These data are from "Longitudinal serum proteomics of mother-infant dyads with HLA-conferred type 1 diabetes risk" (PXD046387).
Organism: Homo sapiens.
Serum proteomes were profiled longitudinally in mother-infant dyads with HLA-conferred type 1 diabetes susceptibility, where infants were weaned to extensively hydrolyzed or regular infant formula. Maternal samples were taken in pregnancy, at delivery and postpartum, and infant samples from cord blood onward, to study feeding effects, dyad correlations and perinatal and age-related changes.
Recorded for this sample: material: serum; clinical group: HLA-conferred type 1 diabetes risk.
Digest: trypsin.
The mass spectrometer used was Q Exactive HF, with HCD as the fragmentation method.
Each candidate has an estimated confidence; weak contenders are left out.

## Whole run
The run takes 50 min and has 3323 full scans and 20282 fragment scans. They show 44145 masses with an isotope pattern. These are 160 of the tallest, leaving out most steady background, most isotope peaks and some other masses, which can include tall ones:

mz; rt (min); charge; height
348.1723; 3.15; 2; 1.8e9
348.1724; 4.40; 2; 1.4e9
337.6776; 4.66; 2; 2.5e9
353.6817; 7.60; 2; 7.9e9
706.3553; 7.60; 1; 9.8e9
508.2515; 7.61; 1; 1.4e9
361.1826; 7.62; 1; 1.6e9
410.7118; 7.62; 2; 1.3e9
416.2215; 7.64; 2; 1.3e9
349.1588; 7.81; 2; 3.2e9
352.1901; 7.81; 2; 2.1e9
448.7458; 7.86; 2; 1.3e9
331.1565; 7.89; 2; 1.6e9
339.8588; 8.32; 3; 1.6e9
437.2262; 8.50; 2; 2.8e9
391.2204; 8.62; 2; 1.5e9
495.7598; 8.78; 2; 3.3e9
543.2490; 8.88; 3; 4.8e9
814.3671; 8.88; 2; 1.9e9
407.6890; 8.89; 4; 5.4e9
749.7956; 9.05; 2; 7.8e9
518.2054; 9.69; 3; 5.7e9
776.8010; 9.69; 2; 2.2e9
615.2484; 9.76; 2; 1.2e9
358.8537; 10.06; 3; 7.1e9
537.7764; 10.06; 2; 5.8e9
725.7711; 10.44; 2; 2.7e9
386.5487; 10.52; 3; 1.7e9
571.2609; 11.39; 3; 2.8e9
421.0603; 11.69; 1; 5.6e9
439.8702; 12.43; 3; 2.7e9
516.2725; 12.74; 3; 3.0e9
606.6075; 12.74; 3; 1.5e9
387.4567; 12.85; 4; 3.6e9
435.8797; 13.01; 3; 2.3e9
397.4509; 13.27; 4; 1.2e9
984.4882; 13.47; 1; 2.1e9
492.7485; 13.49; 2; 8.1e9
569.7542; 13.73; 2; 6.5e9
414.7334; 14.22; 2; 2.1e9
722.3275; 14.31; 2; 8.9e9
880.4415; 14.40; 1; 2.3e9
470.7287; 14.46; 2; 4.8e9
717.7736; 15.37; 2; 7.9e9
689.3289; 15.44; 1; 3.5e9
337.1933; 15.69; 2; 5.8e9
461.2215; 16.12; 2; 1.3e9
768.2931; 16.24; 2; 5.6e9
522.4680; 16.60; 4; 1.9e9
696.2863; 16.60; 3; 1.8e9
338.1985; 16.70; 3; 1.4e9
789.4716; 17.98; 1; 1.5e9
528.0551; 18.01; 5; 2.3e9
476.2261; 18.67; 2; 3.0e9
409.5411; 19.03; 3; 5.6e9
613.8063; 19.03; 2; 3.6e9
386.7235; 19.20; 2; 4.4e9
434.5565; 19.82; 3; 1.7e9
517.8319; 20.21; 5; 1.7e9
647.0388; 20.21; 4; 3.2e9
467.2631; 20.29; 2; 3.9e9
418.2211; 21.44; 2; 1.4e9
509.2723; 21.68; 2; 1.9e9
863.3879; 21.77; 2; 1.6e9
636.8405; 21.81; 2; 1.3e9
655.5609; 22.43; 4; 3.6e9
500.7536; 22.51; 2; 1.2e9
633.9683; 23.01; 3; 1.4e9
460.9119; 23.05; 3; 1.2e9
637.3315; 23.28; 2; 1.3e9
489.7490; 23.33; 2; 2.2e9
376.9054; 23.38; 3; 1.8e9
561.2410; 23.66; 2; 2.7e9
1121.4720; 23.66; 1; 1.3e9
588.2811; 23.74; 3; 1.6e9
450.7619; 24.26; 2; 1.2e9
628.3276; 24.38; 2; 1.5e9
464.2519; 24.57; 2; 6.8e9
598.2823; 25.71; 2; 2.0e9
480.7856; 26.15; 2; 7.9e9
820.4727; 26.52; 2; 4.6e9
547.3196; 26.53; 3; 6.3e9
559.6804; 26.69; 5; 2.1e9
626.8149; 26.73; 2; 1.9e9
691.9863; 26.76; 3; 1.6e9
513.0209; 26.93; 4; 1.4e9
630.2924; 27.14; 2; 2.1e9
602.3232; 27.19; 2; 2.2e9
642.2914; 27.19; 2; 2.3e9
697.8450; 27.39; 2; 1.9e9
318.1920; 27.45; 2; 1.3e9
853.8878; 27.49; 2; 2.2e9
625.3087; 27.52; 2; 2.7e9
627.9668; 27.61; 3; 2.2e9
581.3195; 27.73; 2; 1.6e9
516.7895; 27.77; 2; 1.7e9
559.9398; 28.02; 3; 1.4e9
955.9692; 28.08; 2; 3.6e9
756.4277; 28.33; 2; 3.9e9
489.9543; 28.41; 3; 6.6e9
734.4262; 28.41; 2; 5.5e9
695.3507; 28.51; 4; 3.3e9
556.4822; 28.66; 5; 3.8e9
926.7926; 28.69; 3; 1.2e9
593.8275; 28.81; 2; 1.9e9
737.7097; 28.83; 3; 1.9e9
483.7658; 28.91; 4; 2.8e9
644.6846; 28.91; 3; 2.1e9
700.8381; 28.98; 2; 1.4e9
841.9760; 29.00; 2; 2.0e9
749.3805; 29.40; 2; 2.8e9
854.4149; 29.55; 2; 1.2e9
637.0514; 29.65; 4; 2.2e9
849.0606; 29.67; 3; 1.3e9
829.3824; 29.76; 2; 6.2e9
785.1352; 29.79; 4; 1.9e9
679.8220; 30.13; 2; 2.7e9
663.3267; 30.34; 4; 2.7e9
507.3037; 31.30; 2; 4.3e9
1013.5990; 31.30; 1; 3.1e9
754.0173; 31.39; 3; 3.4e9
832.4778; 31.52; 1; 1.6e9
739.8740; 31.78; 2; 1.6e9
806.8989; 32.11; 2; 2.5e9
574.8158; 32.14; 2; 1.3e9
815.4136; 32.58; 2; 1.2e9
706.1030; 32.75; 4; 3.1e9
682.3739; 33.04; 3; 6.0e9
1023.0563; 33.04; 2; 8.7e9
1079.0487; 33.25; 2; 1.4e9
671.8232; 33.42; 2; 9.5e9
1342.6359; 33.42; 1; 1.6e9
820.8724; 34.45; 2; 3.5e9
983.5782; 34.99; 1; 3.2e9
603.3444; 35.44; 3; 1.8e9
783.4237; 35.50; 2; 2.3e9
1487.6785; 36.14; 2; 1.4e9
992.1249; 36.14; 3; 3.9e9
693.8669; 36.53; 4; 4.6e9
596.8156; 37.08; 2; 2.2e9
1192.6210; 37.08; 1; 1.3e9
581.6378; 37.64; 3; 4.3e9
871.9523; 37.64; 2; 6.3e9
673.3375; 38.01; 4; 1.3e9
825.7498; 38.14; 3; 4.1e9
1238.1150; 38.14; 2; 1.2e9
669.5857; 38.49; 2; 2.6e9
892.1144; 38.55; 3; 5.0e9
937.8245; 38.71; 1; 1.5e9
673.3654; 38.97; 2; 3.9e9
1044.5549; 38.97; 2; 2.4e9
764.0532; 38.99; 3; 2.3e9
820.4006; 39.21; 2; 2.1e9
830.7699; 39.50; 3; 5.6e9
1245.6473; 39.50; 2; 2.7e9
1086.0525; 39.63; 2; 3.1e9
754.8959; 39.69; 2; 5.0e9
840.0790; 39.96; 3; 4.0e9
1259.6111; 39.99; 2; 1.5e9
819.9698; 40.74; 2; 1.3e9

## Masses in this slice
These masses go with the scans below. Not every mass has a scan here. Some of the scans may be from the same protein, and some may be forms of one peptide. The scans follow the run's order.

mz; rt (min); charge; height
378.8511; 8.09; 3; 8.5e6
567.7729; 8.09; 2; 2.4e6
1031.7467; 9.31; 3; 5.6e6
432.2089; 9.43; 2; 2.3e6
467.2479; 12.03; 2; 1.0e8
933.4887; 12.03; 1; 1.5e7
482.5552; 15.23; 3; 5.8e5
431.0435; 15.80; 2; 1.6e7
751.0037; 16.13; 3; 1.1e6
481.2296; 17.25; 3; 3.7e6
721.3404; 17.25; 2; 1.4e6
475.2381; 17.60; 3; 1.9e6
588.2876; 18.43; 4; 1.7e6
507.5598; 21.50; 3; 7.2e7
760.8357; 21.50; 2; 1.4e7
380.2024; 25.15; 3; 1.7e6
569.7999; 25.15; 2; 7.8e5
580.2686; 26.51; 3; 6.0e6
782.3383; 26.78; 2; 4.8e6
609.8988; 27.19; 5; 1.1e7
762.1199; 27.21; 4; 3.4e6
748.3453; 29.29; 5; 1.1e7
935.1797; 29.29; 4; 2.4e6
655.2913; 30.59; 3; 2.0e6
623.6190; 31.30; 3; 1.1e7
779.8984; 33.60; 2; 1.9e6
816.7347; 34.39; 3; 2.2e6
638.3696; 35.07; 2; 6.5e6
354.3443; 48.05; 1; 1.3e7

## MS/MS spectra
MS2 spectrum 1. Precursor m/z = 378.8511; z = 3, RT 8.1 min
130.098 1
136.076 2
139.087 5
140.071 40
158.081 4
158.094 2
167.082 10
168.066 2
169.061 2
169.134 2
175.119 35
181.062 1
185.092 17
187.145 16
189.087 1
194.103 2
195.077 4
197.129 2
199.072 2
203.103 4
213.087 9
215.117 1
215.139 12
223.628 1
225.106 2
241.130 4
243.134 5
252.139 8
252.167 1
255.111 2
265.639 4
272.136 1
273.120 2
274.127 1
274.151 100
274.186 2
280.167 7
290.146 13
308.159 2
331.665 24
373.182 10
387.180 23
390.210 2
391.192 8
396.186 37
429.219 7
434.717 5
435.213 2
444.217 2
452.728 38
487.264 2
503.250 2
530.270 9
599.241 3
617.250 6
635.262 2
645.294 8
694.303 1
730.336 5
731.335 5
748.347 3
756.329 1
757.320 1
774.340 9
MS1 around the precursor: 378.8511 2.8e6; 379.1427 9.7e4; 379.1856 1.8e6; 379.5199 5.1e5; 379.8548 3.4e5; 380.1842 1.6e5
Fragment annotation: 175.119 [y_1 +R], 290.146 [y_2 +D], 223.628 [y_3^2 +R], 274.151 [y_4^2 +T], 331.665 [y_5^2 +D], 396.186 [y_6^2 +E], 452.728 [y_7^2 +L], 503.250 [y_8^2 +T], 158.094 [y_1-NH3], 272.136 [y_2-H2O], 273.120 [y_2-NH3], 429.219 [y_3-NH3], 215.117 [y_3-NH3^2], 530.270 [y_4-NH3], 265.639 [y_4-NH3^2], 645.294 [y_5-NH3], 774.340 [y_6-NH3], 387.180 [y_6-H2O^2], 444.217 [y_7-NH3^2], 213.087 [b_2-H2O], 203.103 [a_2], 187.145 [int. TL-CO], 197.129 [int. TL-H2O], 215.139 [int. TL], 243.134 [int. LE], 373.182 [int. DTR]
Potential peptides:
- ETLEDTRDR [99%]

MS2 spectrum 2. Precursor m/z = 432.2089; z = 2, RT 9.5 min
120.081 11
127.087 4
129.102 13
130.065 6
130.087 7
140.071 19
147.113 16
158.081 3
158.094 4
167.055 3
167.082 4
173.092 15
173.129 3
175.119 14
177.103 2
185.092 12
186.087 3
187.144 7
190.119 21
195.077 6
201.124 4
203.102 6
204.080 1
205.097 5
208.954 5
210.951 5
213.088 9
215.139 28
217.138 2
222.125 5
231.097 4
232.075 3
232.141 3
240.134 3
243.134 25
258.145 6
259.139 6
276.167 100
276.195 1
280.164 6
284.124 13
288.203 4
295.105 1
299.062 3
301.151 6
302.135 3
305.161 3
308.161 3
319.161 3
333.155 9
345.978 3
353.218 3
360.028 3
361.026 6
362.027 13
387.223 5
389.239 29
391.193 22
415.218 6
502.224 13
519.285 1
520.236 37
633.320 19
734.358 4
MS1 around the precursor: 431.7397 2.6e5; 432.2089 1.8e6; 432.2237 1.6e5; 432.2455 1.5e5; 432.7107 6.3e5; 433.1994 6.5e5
Fragment annotation: 175.119 [y_1 +R], 276.167 [y_2 +T], 391.193 [y_3 +D], 520.236 [y_4 +E], 633.320 [y_5 +L], 231.097 [b_2 +ET], 158.094 [y_1-NH3], 259.139 [y_2-NH3], 502.224 [y_4-H2O], 308.161 [y_5-H2O^2], 213.088 [b_2-H2O], 203.102 [a_2]
Potential peptides:
- ETLEDTR [99%]

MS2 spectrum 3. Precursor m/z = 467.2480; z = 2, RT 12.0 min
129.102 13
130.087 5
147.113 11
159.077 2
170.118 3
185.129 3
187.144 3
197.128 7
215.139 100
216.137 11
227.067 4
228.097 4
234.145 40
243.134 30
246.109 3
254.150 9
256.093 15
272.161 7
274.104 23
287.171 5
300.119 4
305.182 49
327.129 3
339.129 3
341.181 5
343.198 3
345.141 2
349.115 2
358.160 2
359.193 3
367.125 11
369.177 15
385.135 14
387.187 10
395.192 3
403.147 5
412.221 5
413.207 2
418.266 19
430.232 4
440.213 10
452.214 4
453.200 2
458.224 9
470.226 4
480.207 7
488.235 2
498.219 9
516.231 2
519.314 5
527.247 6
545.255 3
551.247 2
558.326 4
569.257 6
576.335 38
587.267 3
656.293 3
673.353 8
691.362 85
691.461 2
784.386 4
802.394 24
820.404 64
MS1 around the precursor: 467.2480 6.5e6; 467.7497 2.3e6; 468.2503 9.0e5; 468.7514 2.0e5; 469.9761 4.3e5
Fragment annotation: 147.113 [y_1 +K], 234.145 [y_2 +S], 305.182 [y_3 +A], 418.266 [y_4 +L], 519.314 [y_5 +T], 576.335 [y_6 +G], 691.362 [y_7 +D], 820.404 [y_8 +E], 243.134 [b_2 +IE], 358.160 [b_3 +D], 516.231 [b_5 +GT], 129.102 [y_1-H2O], 130.087 [y_1-NH3], 216.137 [y_2-H2O], 287.171 [y_3-H2O], 558.326 [y_6-H2O], 673.353 [y_7-H2O], 802.394 [y_8-H2O], 498.219 [b_5-H2O], 215.139 [a_2], 488.235 [a_5], 159.077 [int. GT], 185.129 [int. LA], 254.150 [int. GTL-H2O], 256.093 [int. DGT-H2O], 272.161 [int. GTL], 274.104 [int. DGT], 343.198 [int. GTLA], 387.187 [int. DGTL], 403.147 [int. EDGT]
Potential peptides:
- IEDGTLASK [99%]

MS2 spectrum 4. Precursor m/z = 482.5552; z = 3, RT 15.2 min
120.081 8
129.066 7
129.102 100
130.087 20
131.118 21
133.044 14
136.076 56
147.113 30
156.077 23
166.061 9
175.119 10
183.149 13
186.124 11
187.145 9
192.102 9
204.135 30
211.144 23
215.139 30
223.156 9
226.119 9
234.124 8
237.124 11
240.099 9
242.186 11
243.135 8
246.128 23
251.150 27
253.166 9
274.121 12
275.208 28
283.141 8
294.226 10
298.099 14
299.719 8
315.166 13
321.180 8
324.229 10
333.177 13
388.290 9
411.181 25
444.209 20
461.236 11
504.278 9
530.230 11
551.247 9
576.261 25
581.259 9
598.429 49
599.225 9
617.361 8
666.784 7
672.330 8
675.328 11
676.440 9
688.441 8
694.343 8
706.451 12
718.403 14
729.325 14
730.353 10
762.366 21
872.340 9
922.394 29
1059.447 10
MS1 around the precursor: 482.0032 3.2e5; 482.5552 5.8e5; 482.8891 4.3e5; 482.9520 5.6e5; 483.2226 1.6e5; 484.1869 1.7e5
Fragment annotation: 147.113 [y_1 +K], 204.135 [y_2 +G], 333.177 [y_3 +E], 461.236 [y_4 +Q], 576.261 [y_5 +D], 675.328 [y_6 +V], 762.366 [y_7 +S], 922.394 [y_8 +C[+57.0215]], 1059.447 [y_9 +H], 530.230 [y_9^2], 666.784 [y_11^2 +C[+57.0215]L], 274.121 [b_2 +LC[+57.0215]], 129.102 [y_1-H2O], 130.087 [y_1-NH3], 186.124 [y_2-H2O], 315.166 [y_3-H2O], 444.209 [y_4-NH3], 246.128 [a_2], 411.181 [int. C[+57.0215]LH], 133.044 [imm. C(cam)]
Potential peptides:
- LC[+57.0215]LHC[+57.0215]SVDQEGK [99%]

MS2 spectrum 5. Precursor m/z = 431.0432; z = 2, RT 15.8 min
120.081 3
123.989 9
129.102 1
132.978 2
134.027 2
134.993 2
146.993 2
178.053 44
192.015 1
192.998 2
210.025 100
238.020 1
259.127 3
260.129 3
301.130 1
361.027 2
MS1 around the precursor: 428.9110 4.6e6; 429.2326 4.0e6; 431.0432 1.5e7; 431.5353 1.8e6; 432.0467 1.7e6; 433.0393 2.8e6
Fragment annotation: none
Potential peptides: no peptide assigned

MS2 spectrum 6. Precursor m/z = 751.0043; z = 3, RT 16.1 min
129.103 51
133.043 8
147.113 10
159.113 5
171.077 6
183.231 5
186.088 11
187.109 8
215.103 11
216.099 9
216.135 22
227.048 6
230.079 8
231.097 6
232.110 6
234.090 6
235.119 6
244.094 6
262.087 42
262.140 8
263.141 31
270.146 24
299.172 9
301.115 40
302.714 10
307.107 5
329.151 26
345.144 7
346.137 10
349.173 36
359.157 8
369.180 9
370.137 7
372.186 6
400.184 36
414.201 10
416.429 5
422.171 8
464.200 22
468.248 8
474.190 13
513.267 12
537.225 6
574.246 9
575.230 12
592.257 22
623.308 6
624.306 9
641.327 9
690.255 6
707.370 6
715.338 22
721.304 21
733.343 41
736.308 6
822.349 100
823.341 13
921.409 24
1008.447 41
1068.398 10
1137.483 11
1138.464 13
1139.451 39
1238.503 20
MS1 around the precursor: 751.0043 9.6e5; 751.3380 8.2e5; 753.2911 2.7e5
Fragment annotation: 262.140 [y_2 +KD], 349.173 [y_3 +S], 464.200 [y_4 +D], 592.257 [y_5 +Q], 721.304 [y_6 +E], 822.349 [y_7 +T], 921.409 [y_8 +V], 1008.447 [y_9 +S], 1137.483 [y_10 +E], 215.103 [b_2 +VD], 400.184 [b_4 +NA], 513.267 [b_5 +L], 641.327 [b_6 +Q], 574.246 [y_5-H2O], 575.230 [y_5-NH3], 623.308 [b_6-H2O], 624.306 [b_6-NH3], 187.109 [a_2], 372.186 [a_4], 186.088 [int. NA], 216.099 [int. QS], 216.135 [int. SK], 230.079 [int. DN], 231.097 [int. TE], 244.094 [int. QD], 299.172 [int. NAL], 301.115 [int. DNA], 345.144 [int. SQE], 346.137 [int. SGNS], 359.157 [int. TEQ], 414.201 [int. DNAL]
Potential peptides:
- VDNALQSGNSQESVTEQDSKD [99%]

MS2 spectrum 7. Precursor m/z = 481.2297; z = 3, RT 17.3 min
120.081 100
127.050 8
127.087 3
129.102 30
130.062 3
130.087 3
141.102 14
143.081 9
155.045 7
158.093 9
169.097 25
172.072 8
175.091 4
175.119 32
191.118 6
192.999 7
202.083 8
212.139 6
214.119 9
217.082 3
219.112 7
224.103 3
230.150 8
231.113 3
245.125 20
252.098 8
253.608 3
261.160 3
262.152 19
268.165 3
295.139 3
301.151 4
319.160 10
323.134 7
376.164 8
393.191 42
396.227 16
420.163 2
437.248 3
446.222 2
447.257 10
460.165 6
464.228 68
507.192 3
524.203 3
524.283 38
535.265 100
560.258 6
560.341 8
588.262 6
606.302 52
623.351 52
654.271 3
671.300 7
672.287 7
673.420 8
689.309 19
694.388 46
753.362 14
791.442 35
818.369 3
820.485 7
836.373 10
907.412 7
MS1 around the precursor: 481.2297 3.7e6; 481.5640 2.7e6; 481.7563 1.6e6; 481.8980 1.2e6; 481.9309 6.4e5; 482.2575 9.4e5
Fragment annotation: 175.119 [y_1 +R], 262.152 [y_2 +S], 393.191 [y_3 +M], 464.228 [y_4 +A], 535.265 [y_5 +A], 606.302 [y_6 +A], 753.362 [y_7 +F], 230.150 [b_2 +TK], 689.309 [b_6], 836.373 [b_7 +F], 907.412 [b_8 +A], 158.093 [y_1-NH3], 245.125 [y_2-NH3], 376.164 [y_3-NH3], 446.222 [y_4-H2O], 224.103 [y_4-NH3^2], 295.139 [y_6-NH3^2], 212.139 [b_2-H2O], 671.300 [b_6-H2O], 672.287 [b_6-NH3], 818.369 [b_7-H2O], 143.081 [int. AA], 191.118 [int. FA-CO], 202.083 [int. NS], 214.119 [int. AAA], 217.082 [int. SE], 219.112 [int. FA], 460.165 [int. NSEE], 120.081 [imm. F]
Potential peptides:
- TKNSEEFAAAMSR [98%]

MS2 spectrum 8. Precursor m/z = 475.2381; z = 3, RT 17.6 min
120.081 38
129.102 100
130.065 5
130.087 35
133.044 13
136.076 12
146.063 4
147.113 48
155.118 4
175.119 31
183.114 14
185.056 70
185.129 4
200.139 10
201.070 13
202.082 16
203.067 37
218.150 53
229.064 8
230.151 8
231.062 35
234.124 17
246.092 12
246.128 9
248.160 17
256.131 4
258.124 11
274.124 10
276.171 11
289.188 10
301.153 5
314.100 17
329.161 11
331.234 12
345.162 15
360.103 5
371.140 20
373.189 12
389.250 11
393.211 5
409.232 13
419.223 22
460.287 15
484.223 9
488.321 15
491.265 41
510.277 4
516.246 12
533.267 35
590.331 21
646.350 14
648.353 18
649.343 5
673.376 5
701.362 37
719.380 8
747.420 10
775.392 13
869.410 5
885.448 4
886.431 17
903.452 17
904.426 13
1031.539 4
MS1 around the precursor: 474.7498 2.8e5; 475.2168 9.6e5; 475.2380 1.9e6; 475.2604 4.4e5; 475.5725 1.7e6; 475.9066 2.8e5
Fragment annotation: 147.113 [y_1 +K], 248.160 [y_2 +T], 419.223 [y_4 +GN], 533.267 [y_5 +N], 646.350 [y_6 +L], 775.392 [y_7 +E], 903.452 [y_8 +Q], 1031.539 [y_9 +K], 246.092 [b_2 +MN], 129.102 [y_1-H2O], 130.087 [y_1-NH3], 230.151 [y_2-H2O], 516.246 [y_5-NH3], 885.448 [y_8-H2O], 886.431 [y_8-NH3], 229.064 [b_2-NH3], 120.081 [imm. F]
Potential peptides:
- MNFKQELNGNTK [99%]

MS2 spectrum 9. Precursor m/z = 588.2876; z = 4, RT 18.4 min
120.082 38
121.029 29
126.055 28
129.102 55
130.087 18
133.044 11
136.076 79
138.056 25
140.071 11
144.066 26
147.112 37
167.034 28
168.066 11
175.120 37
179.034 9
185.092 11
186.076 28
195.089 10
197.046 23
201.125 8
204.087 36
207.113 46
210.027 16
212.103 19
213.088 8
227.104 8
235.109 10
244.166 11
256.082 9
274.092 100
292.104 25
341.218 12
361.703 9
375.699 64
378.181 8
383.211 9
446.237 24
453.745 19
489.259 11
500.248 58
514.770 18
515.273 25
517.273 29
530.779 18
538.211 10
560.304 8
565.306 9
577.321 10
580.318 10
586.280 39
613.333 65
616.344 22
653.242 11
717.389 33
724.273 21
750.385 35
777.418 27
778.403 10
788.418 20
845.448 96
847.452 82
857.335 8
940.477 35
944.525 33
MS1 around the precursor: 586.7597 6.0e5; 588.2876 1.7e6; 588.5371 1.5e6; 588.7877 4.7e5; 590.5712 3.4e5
Fragment annotation: 175.120 [y_1 +R], 446.237 [y_4 +PSS], 517.273 [y_5 +A], 616.344 [y_6 +V], 717.389 [y_7 +T], 788.418 [y_8 +A], 845.448 [y_9 +G], 944.525 [y_10 +V], 500.248 [b_4], 613.333 [b_5 +L], 750.385 [b_6 +H], 375.699 [b_6^2], 453.745 [b_8^2 +VG], 489.259 [b_9^2 +A], 530.779 [b_10-H2O^2], 580.318 [b_11-H2O^2], 138.056 [HexNAc fragment oxonium], 144.066 [HexNAc fragment oxonium], 168.066 [HexNAc-2H2O oxonium], 186.076 [HexNAc-H2O oxonium], 204.087 [HexNAc oxonium], 274.092 [NeuAc-H2O oxonium], 292.104 [NeuAc oxonium], 565.306 [Y0^3], 847.452 [Y0^2], 185.092 [int. PS], 201.125 [int. TV]
Potential peptides:
- RVEDLHVGATVAPSSR + O-linked sugar of composition HexNAc1Hex1NeuAc1 (+656.228 Da) (site open) [90%]

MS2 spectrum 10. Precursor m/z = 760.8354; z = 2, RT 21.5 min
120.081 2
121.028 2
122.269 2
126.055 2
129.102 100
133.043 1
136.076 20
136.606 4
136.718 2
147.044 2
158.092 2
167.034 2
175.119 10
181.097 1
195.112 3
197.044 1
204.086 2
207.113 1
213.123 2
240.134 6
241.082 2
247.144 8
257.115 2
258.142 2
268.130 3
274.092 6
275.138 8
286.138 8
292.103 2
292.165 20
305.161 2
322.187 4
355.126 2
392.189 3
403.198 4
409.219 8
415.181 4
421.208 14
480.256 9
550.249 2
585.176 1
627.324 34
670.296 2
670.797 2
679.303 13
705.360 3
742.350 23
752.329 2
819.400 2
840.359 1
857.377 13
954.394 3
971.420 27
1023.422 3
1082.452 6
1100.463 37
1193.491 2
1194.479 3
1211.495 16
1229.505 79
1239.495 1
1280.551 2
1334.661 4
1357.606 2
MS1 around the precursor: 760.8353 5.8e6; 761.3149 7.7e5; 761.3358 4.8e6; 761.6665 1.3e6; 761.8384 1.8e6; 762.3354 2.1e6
Fragment annotation: 175.119 [y_1 +R], 322.187 [y_2 +F], 409.219 [y_3 +S], 480.256 [y_4 +A], 627.324 [y_5 +F], 742.350 [y_6 +D], 857.377 [y_7 +D], 971.420 [y_8 +N], 1100.463 [y_9 +E], 1229.505 [y_10 +E], 1357.606 [y_11 +K], 679.303 [y_11^2], 292.165 [b_2 +YK], 421.208 [b_3 +E], 550.249 [b_4 +E], 158.092 [y_1-NH3], 305.161 [y_2-NH3], 392.189 [y_3-NH3], 954.394 [y_8-NH3], 1082.452 [y_9-H2O], 1211.495 [y_10-H2O], 670.296 [y_11-H2O^2], 670.797 [y_11-NH3^2], 275.138 [b_2-NH3], 403.198 [b_3-H2O], 752.329 [parent-NH3^2], 240.134 [int. KE-H2O], 258.142 [int. KE], 120.081 [imm. F], 136.076 [imm. Y]
Potential peptides:
- YKEENDDFASFR [99%]

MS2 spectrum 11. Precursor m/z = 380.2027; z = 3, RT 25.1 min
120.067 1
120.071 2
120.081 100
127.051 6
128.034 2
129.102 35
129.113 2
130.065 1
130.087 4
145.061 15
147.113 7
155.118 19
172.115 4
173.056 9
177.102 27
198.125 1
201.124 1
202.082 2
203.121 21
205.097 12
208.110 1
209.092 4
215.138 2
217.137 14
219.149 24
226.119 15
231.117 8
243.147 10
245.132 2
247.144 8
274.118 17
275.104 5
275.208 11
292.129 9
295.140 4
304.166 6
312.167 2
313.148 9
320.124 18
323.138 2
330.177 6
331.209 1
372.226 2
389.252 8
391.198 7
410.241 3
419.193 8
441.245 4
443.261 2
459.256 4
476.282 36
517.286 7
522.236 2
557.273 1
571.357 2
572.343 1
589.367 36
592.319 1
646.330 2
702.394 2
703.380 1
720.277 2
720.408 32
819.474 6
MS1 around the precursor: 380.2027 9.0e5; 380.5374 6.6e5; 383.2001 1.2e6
Fragment annotation: 147.113 [y_1 +K], 275.208 [y_2 +K], 389.252 [y_3 +N], 476.282 [y_4 +S], 589.367 [y_5 +L], 720.408 [y_6 +M], 819.474 [y_7 +V], 410.241 [y_7^2], 173.056 [b_2 +N[+0.9840]G], 320.124 [b_3 +F], 419.193 [b_4 +V], 129.102 [y_1-H2O], 130.087 [y_1-NH3], 372.226 [y_3-NH3], 459.256 [y_4-NH3], 571.357 [y_5-H2O], 572.343 [y_5-NH3], 702.394 [y_6-H2O], 703.380 [y_6-NH3], 145.061 [a_2], 292.129 [a_3], 391.198 [a_4], 177.102 [int. GF-CO], 201.124 [int. LS], 202.082 [int. SN], 203.121 [int. VM-CO], 205.097 [int. GF], 217.137 [int. ML-CO], 219.149 [int. FV-CO], 231.117 [int. VM], 243.147 [int. NK], 245.132 [int. ML], 247.144 [int. FV], 304.166 [int. GFV], 312.167 [int. SNK-H2O], 330.177 [int. SNK], 443.261 [int. LSNK], 120.081 [imm. F]
Potential peptides:
- N[+0.9840]GFVMLSNKK [98%]

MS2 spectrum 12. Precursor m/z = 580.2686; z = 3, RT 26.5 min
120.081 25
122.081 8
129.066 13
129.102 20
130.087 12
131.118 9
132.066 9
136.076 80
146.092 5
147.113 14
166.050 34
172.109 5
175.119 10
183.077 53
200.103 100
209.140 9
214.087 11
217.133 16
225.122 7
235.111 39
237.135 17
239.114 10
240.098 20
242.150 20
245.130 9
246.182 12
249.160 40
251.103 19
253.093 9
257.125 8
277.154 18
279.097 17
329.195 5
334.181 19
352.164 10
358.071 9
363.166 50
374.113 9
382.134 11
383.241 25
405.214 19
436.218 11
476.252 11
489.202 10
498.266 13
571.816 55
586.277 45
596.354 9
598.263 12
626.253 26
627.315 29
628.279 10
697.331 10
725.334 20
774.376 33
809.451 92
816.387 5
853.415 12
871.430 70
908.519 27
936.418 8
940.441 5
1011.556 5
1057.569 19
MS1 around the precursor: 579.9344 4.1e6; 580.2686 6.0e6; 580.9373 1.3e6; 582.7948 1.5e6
Fragment annotation: none
Potential peptides: unidentified

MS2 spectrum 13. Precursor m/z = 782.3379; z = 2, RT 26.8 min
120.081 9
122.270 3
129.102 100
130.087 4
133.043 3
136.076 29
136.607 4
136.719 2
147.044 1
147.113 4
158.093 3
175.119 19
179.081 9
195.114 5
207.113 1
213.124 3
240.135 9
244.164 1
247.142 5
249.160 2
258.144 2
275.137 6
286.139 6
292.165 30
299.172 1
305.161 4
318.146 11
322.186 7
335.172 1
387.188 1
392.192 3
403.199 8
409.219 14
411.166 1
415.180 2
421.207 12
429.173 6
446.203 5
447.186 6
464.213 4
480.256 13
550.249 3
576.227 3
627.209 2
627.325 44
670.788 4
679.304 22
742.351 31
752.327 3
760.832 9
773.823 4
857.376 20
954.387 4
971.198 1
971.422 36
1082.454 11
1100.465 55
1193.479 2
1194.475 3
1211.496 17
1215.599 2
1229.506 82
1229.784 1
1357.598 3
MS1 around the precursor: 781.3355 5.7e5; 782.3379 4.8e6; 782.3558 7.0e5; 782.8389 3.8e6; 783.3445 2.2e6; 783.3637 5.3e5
Relative to scan 10, the neutral mass is about 43.00 Da heavier. Shared peaks include that scan's y_5, y_6, y_7, y_8, y_9, y_10, y_11 and y_11^2. Shifted by that mass: that scan's b_2 to 335.172, b_3 to 464.213.
Fragment annotation: 175.119 [y_1 +R], 322.186 [y_2 +F], 409.219 [y_3 +S], 480.256 [y_4 +A], 627.325 [y_5 +F], 742.351 [y_6 +D], 857.376 [y_7 +D], 971.422 [y_8 +N], 1100.465 [y_9 +E], 1229.506 [y_10 +E], 1357.598 [y_11 +K], 679.304 [y_11^2], 335.172 [b_2 +[+43.0058]-YK], 464.213 [b_3 +E], 158.093 [y_1-NH3], 305.161 [y_2-NH3], 392.192 [y_3-NH3], 954.387 [y_8-NH3], 1082.454 [y_9-H2O], 1211.496 [y_10-H2O], 670.788 [y_11-NH3^2], 318.146 [b_2-NH3], 446.203 [b_3-H2O], 447.186 [b_3-NH3], 576.227 [b_4-NH3], 179.081 [a_1], 773.823 [parent-NH3^2], 240.135 [int. KE-H2O], 258.144 [int. KE], 387.188 [int. KEE], 120.081 [imm. F], 136.076 [imm. Y]
Potential peptides:
- [+43.0058]-YKEENDDFASFR [90%]

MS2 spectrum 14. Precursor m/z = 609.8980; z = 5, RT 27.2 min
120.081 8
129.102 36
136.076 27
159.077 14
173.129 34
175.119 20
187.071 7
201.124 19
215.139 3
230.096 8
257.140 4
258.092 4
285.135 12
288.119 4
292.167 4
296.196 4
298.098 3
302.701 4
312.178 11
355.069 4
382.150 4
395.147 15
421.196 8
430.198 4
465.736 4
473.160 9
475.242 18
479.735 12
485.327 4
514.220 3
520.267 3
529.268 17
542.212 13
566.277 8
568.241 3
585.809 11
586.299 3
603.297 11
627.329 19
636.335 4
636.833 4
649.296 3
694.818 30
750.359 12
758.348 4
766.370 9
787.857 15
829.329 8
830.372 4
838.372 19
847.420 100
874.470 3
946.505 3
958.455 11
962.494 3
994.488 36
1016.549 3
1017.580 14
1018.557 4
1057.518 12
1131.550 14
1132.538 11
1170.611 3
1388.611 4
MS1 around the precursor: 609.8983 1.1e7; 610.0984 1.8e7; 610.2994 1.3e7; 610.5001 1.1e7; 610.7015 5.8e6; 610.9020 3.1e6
Fragment annotation: 175.119 [y_1 +R], 312.178 [y_2 +H], 475.242 [y_3 +Y], 603.297 [y_4 +Q], 750.359 [y_5 +F], 847.420 [y_6 +P], 994.488 [y_7 +F], 1131.550 [y_8 +H], 566.277 [y_8^2], 1388.611 [y_10 +PC[+57.0215]], 694.818 [y_10^2], 787.857 [y_12^2 +GE], 838.372 [y_13^2 +T], 292.167 [b_2 +YK], 758.348 [b_6], 430.198 [b_7^2 +T], 958.455 [b_8 +V], 479.735 [b_8^2], 1057.518 [b_9 +V], 529.268 [b_9^2], 1170.611 [b_10 +L], 585.809 [b_10^2], 636.335 [b_11^2 +T], 421.196 [b_7-H2O^2], 520.267 [b_9-H2O^2], 627.329 [b_11-H2O^2], 159.077 [int. TG], 173.129 [int. TV-CO], 187.071 [int. GE], 201.124 [int. TV], 215.139 [int. LT], 230.096 [int. PC[+57.0215]-CO], 257.140 [int. HF-CO], 258.092 [int. PC[+57.0215]], 285.135 [int. HF], 288.119 [int. TGE], 298.098 [int. C[+57.0215]H], 395.147 [int. PC[+57.0215]H], 120.081 [imm. F], 136.076 [imm. Y], 636.833 [b_11^2 13C]
Potential peptides:
- YKAEEHTVVLTVTGEPC[+57.0215]HFPFQYHR [98%]

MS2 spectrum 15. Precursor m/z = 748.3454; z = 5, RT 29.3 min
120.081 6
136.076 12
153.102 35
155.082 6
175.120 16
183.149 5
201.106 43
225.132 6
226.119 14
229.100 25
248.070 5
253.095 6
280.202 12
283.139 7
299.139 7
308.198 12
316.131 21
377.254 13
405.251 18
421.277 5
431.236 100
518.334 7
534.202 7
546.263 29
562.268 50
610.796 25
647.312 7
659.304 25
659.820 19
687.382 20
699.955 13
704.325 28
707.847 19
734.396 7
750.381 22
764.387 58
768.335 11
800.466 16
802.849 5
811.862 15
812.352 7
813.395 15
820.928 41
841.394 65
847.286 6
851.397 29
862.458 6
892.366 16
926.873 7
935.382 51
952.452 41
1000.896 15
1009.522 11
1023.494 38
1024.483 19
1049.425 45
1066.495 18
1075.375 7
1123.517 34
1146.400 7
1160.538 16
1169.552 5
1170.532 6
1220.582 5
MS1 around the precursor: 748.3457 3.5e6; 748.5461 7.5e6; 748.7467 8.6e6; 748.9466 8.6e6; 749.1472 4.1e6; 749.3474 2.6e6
Fragment annotation: 175.120 [y_1 +R], 431.236 [y_4 +GAQ], 546.263 [y_5 +N[+0.9840]], 647.312 [y_6 +T], 704.325 [y_7 +G], 851.397 [y_8 +F], 952.452 [y_9 +T], 1023.494 [y_10 +A], 1160.538 [y_11 +H], 768.335 [y_14^2 +SC[+57.0215]Q], 811.862 [y_15^2 +S], 935.382 [y_17^2 +SC[+57.0215]], 1000.896 [y_18^2 +M], 1049.425 [y_19^2 +P], 699.955 [y_19^3], 253.095 [b_2 +DH], 534.202 [b_5 +SHG], 316.131 [b_6^2 +P], 841.394 [b_8 +PL], 1066.495 [b_10 +PQ], 1123.517 [b_11 +G], 562.268 [b_11^2], 1220.582 [b_12 +P], 610.796 [b_12^2], 707.847 [b_14^2 +PP], 764.387 [b_15^2 +L], 820.928 [b_16^2 +L], 802.849 [y_15-H2O^2], 926.873 [y_17-NH3^2], 813.395 [a_8], 155.082 [int. GP], 201.106 [int. PM-CO], 226.119 [int. PQ], 229.100 [int. PM], 248.070 [int. SC[+57.0215]], 283.139 [int. PQG], 308.198 [int. PPL], 405.251 [int. PPLP], 518.334 [int. PPPLL], 120.081 [imm. F]
Potential peptides:
- DHSHGPPLPQGPPPLLPMSC[+57.0215]SSC[+57.0215]QHATFGTN[+0.9840]GAQR [98%]

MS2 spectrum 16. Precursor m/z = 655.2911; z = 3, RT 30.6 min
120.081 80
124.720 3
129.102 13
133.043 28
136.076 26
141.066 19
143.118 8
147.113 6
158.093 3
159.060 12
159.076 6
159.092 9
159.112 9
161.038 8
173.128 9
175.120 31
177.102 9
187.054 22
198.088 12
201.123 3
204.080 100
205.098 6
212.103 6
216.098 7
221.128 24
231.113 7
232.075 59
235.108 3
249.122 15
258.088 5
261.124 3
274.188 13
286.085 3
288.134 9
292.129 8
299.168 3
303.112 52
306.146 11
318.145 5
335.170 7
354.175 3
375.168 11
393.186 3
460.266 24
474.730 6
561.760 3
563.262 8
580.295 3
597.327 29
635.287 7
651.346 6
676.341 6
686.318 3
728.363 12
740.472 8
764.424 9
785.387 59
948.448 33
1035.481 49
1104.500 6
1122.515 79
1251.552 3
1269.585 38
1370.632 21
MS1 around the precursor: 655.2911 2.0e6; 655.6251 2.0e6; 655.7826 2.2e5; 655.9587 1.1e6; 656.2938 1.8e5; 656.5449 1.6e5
Fragment annotation: 175.120 [y_1 +R], 274.188 [y_2 +V], 460.266 [y_3 +W], 597.327 [y_4 +H], 299.168 [y_4^2], 728.363 [y_5 +M], 785.387 [y_6 +G], 948.448 [y_7 +Y], 474.730 [y_7^2], 1035.481 [y_8 +S], 1122.515 [y_9 +S], 561.760 [y_9^2], 1269.585 [y_10 +F], 635.287 [y_10^2], 1370.632 [y_11 +T], 232.075 [b_2 +C[+57.0215]A], 303.112 [b_3 +A], 158.093 [y_1-NH3], 580.295 [y_4-NH3], 1104.500 [y_9-H2O], 133.043 [a_1], 204.080 [a_2], 141.066 [int. AS-H2O], 159.076 [int. AS], 177.102 [int. GF-CO], 198.088 [int. ASG-H2O], 205.098 [int. GF], 216.098 [int. ASG], 221.128 [int. FT-CO], 231.113 [int. FT-H2O], 235.108 [int. FS], 249.122 [int. FT], 288.134 [int. GFT-H2O], 292.129 [int. SGF], 306.146 [int. GFT], 120.081 [imm. F], 136.076 [imm. Y], 159.092 [imm. W]
Potential peptides:
- C[+57.0215]AASGFTFSSYGMHWVR [99%]

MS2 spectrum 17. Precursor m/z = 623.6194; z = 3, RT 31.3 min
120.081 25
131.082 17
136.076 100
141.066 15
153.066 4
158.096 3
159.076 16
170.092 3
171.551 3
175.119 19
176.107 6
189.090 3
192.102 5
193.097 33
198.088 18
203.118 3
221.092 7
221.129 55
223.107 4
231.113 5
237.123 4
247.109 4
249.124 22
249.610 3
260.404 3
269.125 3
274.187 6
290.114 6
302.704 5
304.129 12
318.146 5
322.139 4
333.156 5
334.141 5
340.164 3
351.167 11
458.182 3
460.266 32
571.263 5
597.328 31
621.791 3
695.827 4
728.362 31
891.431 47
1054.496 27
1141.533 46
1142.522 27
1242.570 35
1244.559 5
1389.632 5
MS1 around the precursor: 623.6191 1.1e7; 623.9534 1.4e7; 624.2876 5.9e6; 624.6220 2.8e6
Fragment annotation: 175.119 [y_1 +R], 274.187 [y_2 +V], 460.266 [y_3 +W], 597.328 [y_4 +H], 728.362 [y_5 +M], 891.431 [y_6 +Y], 1054.496 [y_7 +Y], 1141.533 [y_8 +S], 571.263 [y_8^2], 1242.570 [y_9 +T], 621.791 [y_9^2], 1389.632 [y_10 +F], 159.076 [b_2 +AS], 141.066 [b_2-H2O], 198.088 [b_3-H2O], 131.082 [a_2], 193.097 [int. GY-CO], 221.092 [int. GY], 221.129 [int. TF-CO], 231.113 [int. TF-H2O], 249.124 [int. TF], 304.129 [int. GYT-H2O], 322.139 [int. GYT], 120.081 [imm. F], 136.076 [imm. Y]
Potential peptides:
- ASGYTFTSYYMHWVR [99%]

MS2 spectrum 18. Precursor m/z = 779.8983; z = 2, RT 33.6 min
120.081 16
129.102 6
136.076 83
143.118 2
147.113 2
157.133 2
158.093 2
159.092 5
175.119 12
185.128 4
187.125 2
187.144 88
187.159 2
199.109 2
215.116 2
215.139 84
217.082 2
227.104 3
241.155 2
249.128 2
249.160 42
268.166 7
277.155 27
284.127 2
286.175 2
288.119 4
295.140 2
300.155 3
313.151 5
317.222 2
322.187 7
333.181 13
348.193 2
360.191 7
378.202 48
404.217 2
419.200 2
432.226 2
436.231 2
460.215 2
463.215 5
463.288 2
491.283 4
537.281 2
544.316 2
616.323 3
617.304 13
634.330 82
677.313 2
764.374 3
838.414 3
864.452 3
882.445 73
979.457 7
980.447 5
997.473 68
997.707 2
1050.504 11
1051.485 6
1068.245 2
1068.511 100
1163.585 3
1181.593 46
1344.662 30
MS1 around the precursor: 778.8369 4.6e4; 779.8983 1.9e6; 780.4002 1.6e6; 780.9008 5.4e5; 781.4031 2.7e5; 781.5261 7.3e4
Fragment annotation: 175.119 [y_1 +R], 322.187 [y_2 +F], 436.231 [y_3 +N], 537.281 [y_4 +T], 634.330 [y_5 +P], 882.445 [y_7 +TF], 997.473 [y_8 +D], 1068.511 [y_9 +A], 1181.593 [y_10 +L], 1344.662 [y_11 +Y], 215.139 [b_2 +TL], 378.202 [b_3 +Y], 491.283 [b_4 +L], 158.093 [y_1-NH3], 419.200 [y_3-NH3], 616.323 [y_5-H2O], 617.304 [y_5-NH3], 764.374 [y_6-NH3], 979.457 [y_8-H2O], 980.447 [y_8-NH3], 1050.504 [y_9-H2O], 1051.485 [y_9-NH3], 1163.585 [y_10-H2O], 360.191 [b_3-H2O], 544.316 [b_5-H2O], 187.144 [a_2], 157.133 [int. LA-CO], 185.128 [int. LA], 199.109 [int. PT], 217.082 [int. DT], 249.160 [int. LY-CO], 277.155 [int. LY], 288.119 [int. ADT], 295.140 [int. PTN-H2O], 300.155 [int. LAD], 313.151 [int. PTN], 348.193 [int. YLA], 463.215 [int. YLAD], 120.081 [imm. F], 136.076 [imm. Y]
Potential peptides:
- TLYLADTFPTNFR [99%]

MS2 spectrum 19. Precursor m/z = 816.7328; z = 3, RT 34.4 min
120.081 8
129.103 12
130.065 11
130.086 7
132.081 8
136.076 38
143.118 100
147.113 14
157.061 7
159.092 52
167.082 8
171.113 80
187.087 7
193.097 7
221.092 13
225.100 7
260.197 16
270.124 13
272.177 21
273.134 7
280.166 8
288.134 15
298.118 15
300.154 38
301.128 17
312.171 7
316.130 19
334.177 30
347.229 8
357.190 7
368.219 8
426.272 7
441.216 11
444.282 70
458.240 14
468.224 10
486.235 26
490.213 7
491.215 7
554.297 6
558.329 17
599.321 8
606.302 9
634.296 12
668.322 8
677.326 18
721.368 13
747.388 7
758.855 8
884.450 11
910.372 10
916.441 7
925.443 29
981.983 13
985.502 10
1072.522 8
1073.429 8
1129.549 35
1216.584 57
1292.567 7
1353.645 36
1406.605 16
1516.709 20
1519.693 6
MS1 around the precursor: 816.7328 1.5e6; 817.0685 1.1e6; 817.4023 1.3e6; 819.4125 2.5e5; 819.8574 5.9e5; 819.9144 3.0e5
Fragment annotation: 147.113 [y_1 +K], 260.197 [y_2 +L], 347.229 [y_3 +S], 444.282 [y_4 +P], 558.329 [y_5 +N], 884.450 [y_7 +YY], 985.502 [y_8 +T], 1072.522 [y_9 +S], 1129.549 [y_10 +G], 1216.584 [y_11 +S], 1353.645 [y_12 +H], 677.326 [y_12^2], 1516.709 [y_13 +Y], 758.855 [y_13^2], 925.443 [y_16^2 +GYI], 981.983 [y_17^2 +I], 171.113 [b_2 +GL], 300.154 [b_3 +E], 486.235 [b_4 +W], 599.321 [b_5 +I], 129.103 [y_1-H2O], 130.086 [y_1-NH3], 426.272 [y_4-H2O], 668.322 [y_12-H2O^2], 916.441 [y_16-H2O^2], 468.224 [b_4-H2O], 143.118 [a_2], 458.240 [a_4], 193.097 [int. GY-CO], 221.092 [int. GY], 225.100 [int. HS], 273.134 [int. YH-CO], 288.134 [int. EW-CO], 298.118 [int. EW-H2O], 301.128 [int. YH], 316.130 [int. EW], 334.177 [int. IGY], 357.190 [int. WIG], 136.076 [imm. Y], 159.092 [imm. W]
Potential peptides:
- GLEWIGYIYHSGSTYYNPSLK [99%]

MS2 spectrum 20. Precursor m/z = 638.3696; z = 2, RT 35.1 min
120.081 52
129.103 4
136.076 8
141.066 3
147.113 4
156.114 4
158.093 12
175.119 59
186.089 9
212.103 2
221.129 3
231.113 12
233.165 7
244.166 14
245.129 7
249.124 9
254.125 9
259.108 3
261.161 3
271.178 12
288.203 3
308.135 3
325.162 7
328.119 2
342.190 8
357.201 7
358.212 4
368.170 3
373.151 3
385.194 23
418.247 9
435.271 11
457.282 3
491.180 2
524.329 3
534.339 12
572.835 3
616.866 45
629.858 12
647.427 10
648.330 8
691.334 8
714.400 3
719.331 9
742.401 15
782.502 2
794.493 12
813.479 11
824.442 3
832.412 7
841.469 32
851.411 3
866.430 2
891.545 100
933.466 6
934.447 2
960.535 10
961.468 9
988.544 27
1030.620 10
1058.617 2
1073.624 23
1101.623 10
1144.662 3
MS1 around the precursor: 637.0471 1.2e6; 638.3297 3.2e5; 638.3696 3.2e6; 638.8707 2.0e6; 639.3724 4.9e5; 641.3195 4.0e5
Fragment annotation: 175.119 [y_1 +R], 288.203 [y_2 +L], 435.271 [y_3 +F], 534.339 [y_4 +V], 742.401 [b_6], 841.469 [b_7 +V], 988.544 [b_8 +F], 1101.623 [b_9 +L], 158.093 [y_1-NH3], 271.178 [y_2-NH3], 418.247 [y_3-NH3], 254.125 [b_2-NH3], 824.442 [b_7-NH3], 714.400 [a_6], 960.535 [a_8], 1073.624 [a_9], 629.858 [parent-NH3^2], 120.081 [imm. F]
Potential peptides:
- RNSRLDVFLR [90%]

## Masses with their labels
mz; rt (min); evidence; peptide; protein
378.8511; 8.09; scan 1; ETLEDTRDR; APOB
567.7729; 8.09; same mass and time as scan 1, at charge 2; ETLEDTRDR; APOB
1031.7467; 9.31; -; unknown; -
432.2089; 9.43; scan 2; ETLEDTR; APOB
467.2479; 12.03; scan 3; IEDGTLASK; APOB
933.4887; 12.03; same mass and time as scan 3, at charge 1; IEDGTLASK; APOB
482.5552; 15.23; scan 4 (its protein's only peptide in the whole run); LC[+57.0215]LHC[+57.0215]SVDQEGK; KIT (rests on one peptide)
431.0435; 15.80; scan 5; unknown; -
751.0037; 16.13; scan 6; VDNALQSGNSQESVTEQDSKD; Immunoglobulin kappa light chain (P0DOX7) (or a close relative)
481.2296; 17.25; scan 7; TKNSEEFAAAMSR; APOB
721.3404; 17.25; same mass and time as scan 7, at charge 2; TKNSEEFAAAMSR; APOB
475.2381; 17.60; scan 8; MNFKQELNGNTK; APOB
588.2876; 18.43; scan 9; RVEDLHVGATVAPSSR plus O-linked sugar of composition HexNAc1Hex1NeuAc1 (+656.228 Da), site not determined; SERPINA5
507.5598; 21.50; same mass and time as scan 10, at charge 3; YKEENDDFASFR; HRG
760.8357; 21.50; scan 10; YKEENDDFASFR; HRG
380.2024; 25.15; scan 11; N[+0.9840]GFVMLSNKK; PROS1
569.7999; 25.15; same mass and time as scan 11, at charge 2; N[+0.9840]GFVMLSNKK; PROS1
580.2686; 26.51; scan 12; unknown; -
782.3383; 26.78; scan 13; [+43.0058]-YKEENDDFASFR; HRG
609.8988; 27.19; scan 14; YKAEEHTVVLTVTGEPC[+57.0215]HFPFQYHR; F12
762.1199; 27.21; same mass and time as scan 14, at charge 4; YKAEEHTVVLTVTGEPC[+57.0215]HFPFQYHR; F12
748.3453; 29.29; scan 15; DHSHGPPLPQGPPPLLPMSC[+57.0215]SSC[+57.0215]QHATFGTN[+0.9840]GAQR; HRG
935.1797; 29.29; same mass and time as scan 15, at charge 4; DHSHGPPLPQGPPPLLPMSC[+57.0215]SSC[+57.0215]QHATFGTN[+0.9840]GAQR; HRG
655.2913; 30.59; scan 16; C[+57.0215]AASGFTFSSYGMHWVR; IGHV3-33 (or a close relative)
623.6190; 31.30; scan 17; ASGYTFTSYYMHWVR; IGHV1-46
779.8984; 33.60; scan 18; TLYLADTFPTNFR; SERPINA5
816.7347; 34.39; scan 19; GLEWIGYIYHSGSTYYNPSLK; IGHV4-30-2
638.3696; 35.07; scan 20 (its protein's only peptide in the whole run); RNSRLDVFLR; C12orf56 (rests on one peptide)
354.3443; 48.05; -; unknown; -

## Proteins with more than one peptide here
- Scans 1, 2, 3, 7 and 8: 5 peptides of Apolipoprotein B-100 (APOB, P04114). These scans cover residues 116-128, 2514-2522, 3438-3449 and 3936-3944 of its 4563 residues.
- Scans 9 and 18: 2 peptides of Plasma serine protease inhibitor (SERPINA5, P05154). These scans cover residues 30-45 and 151-163 of its 406 residues.
- Scans 10, 13 and 15: 2 peptides of Histidine-rich glycoprotein (HRG, P04196). These scans cover residues 165-176 and 305-339 of its 525 residues.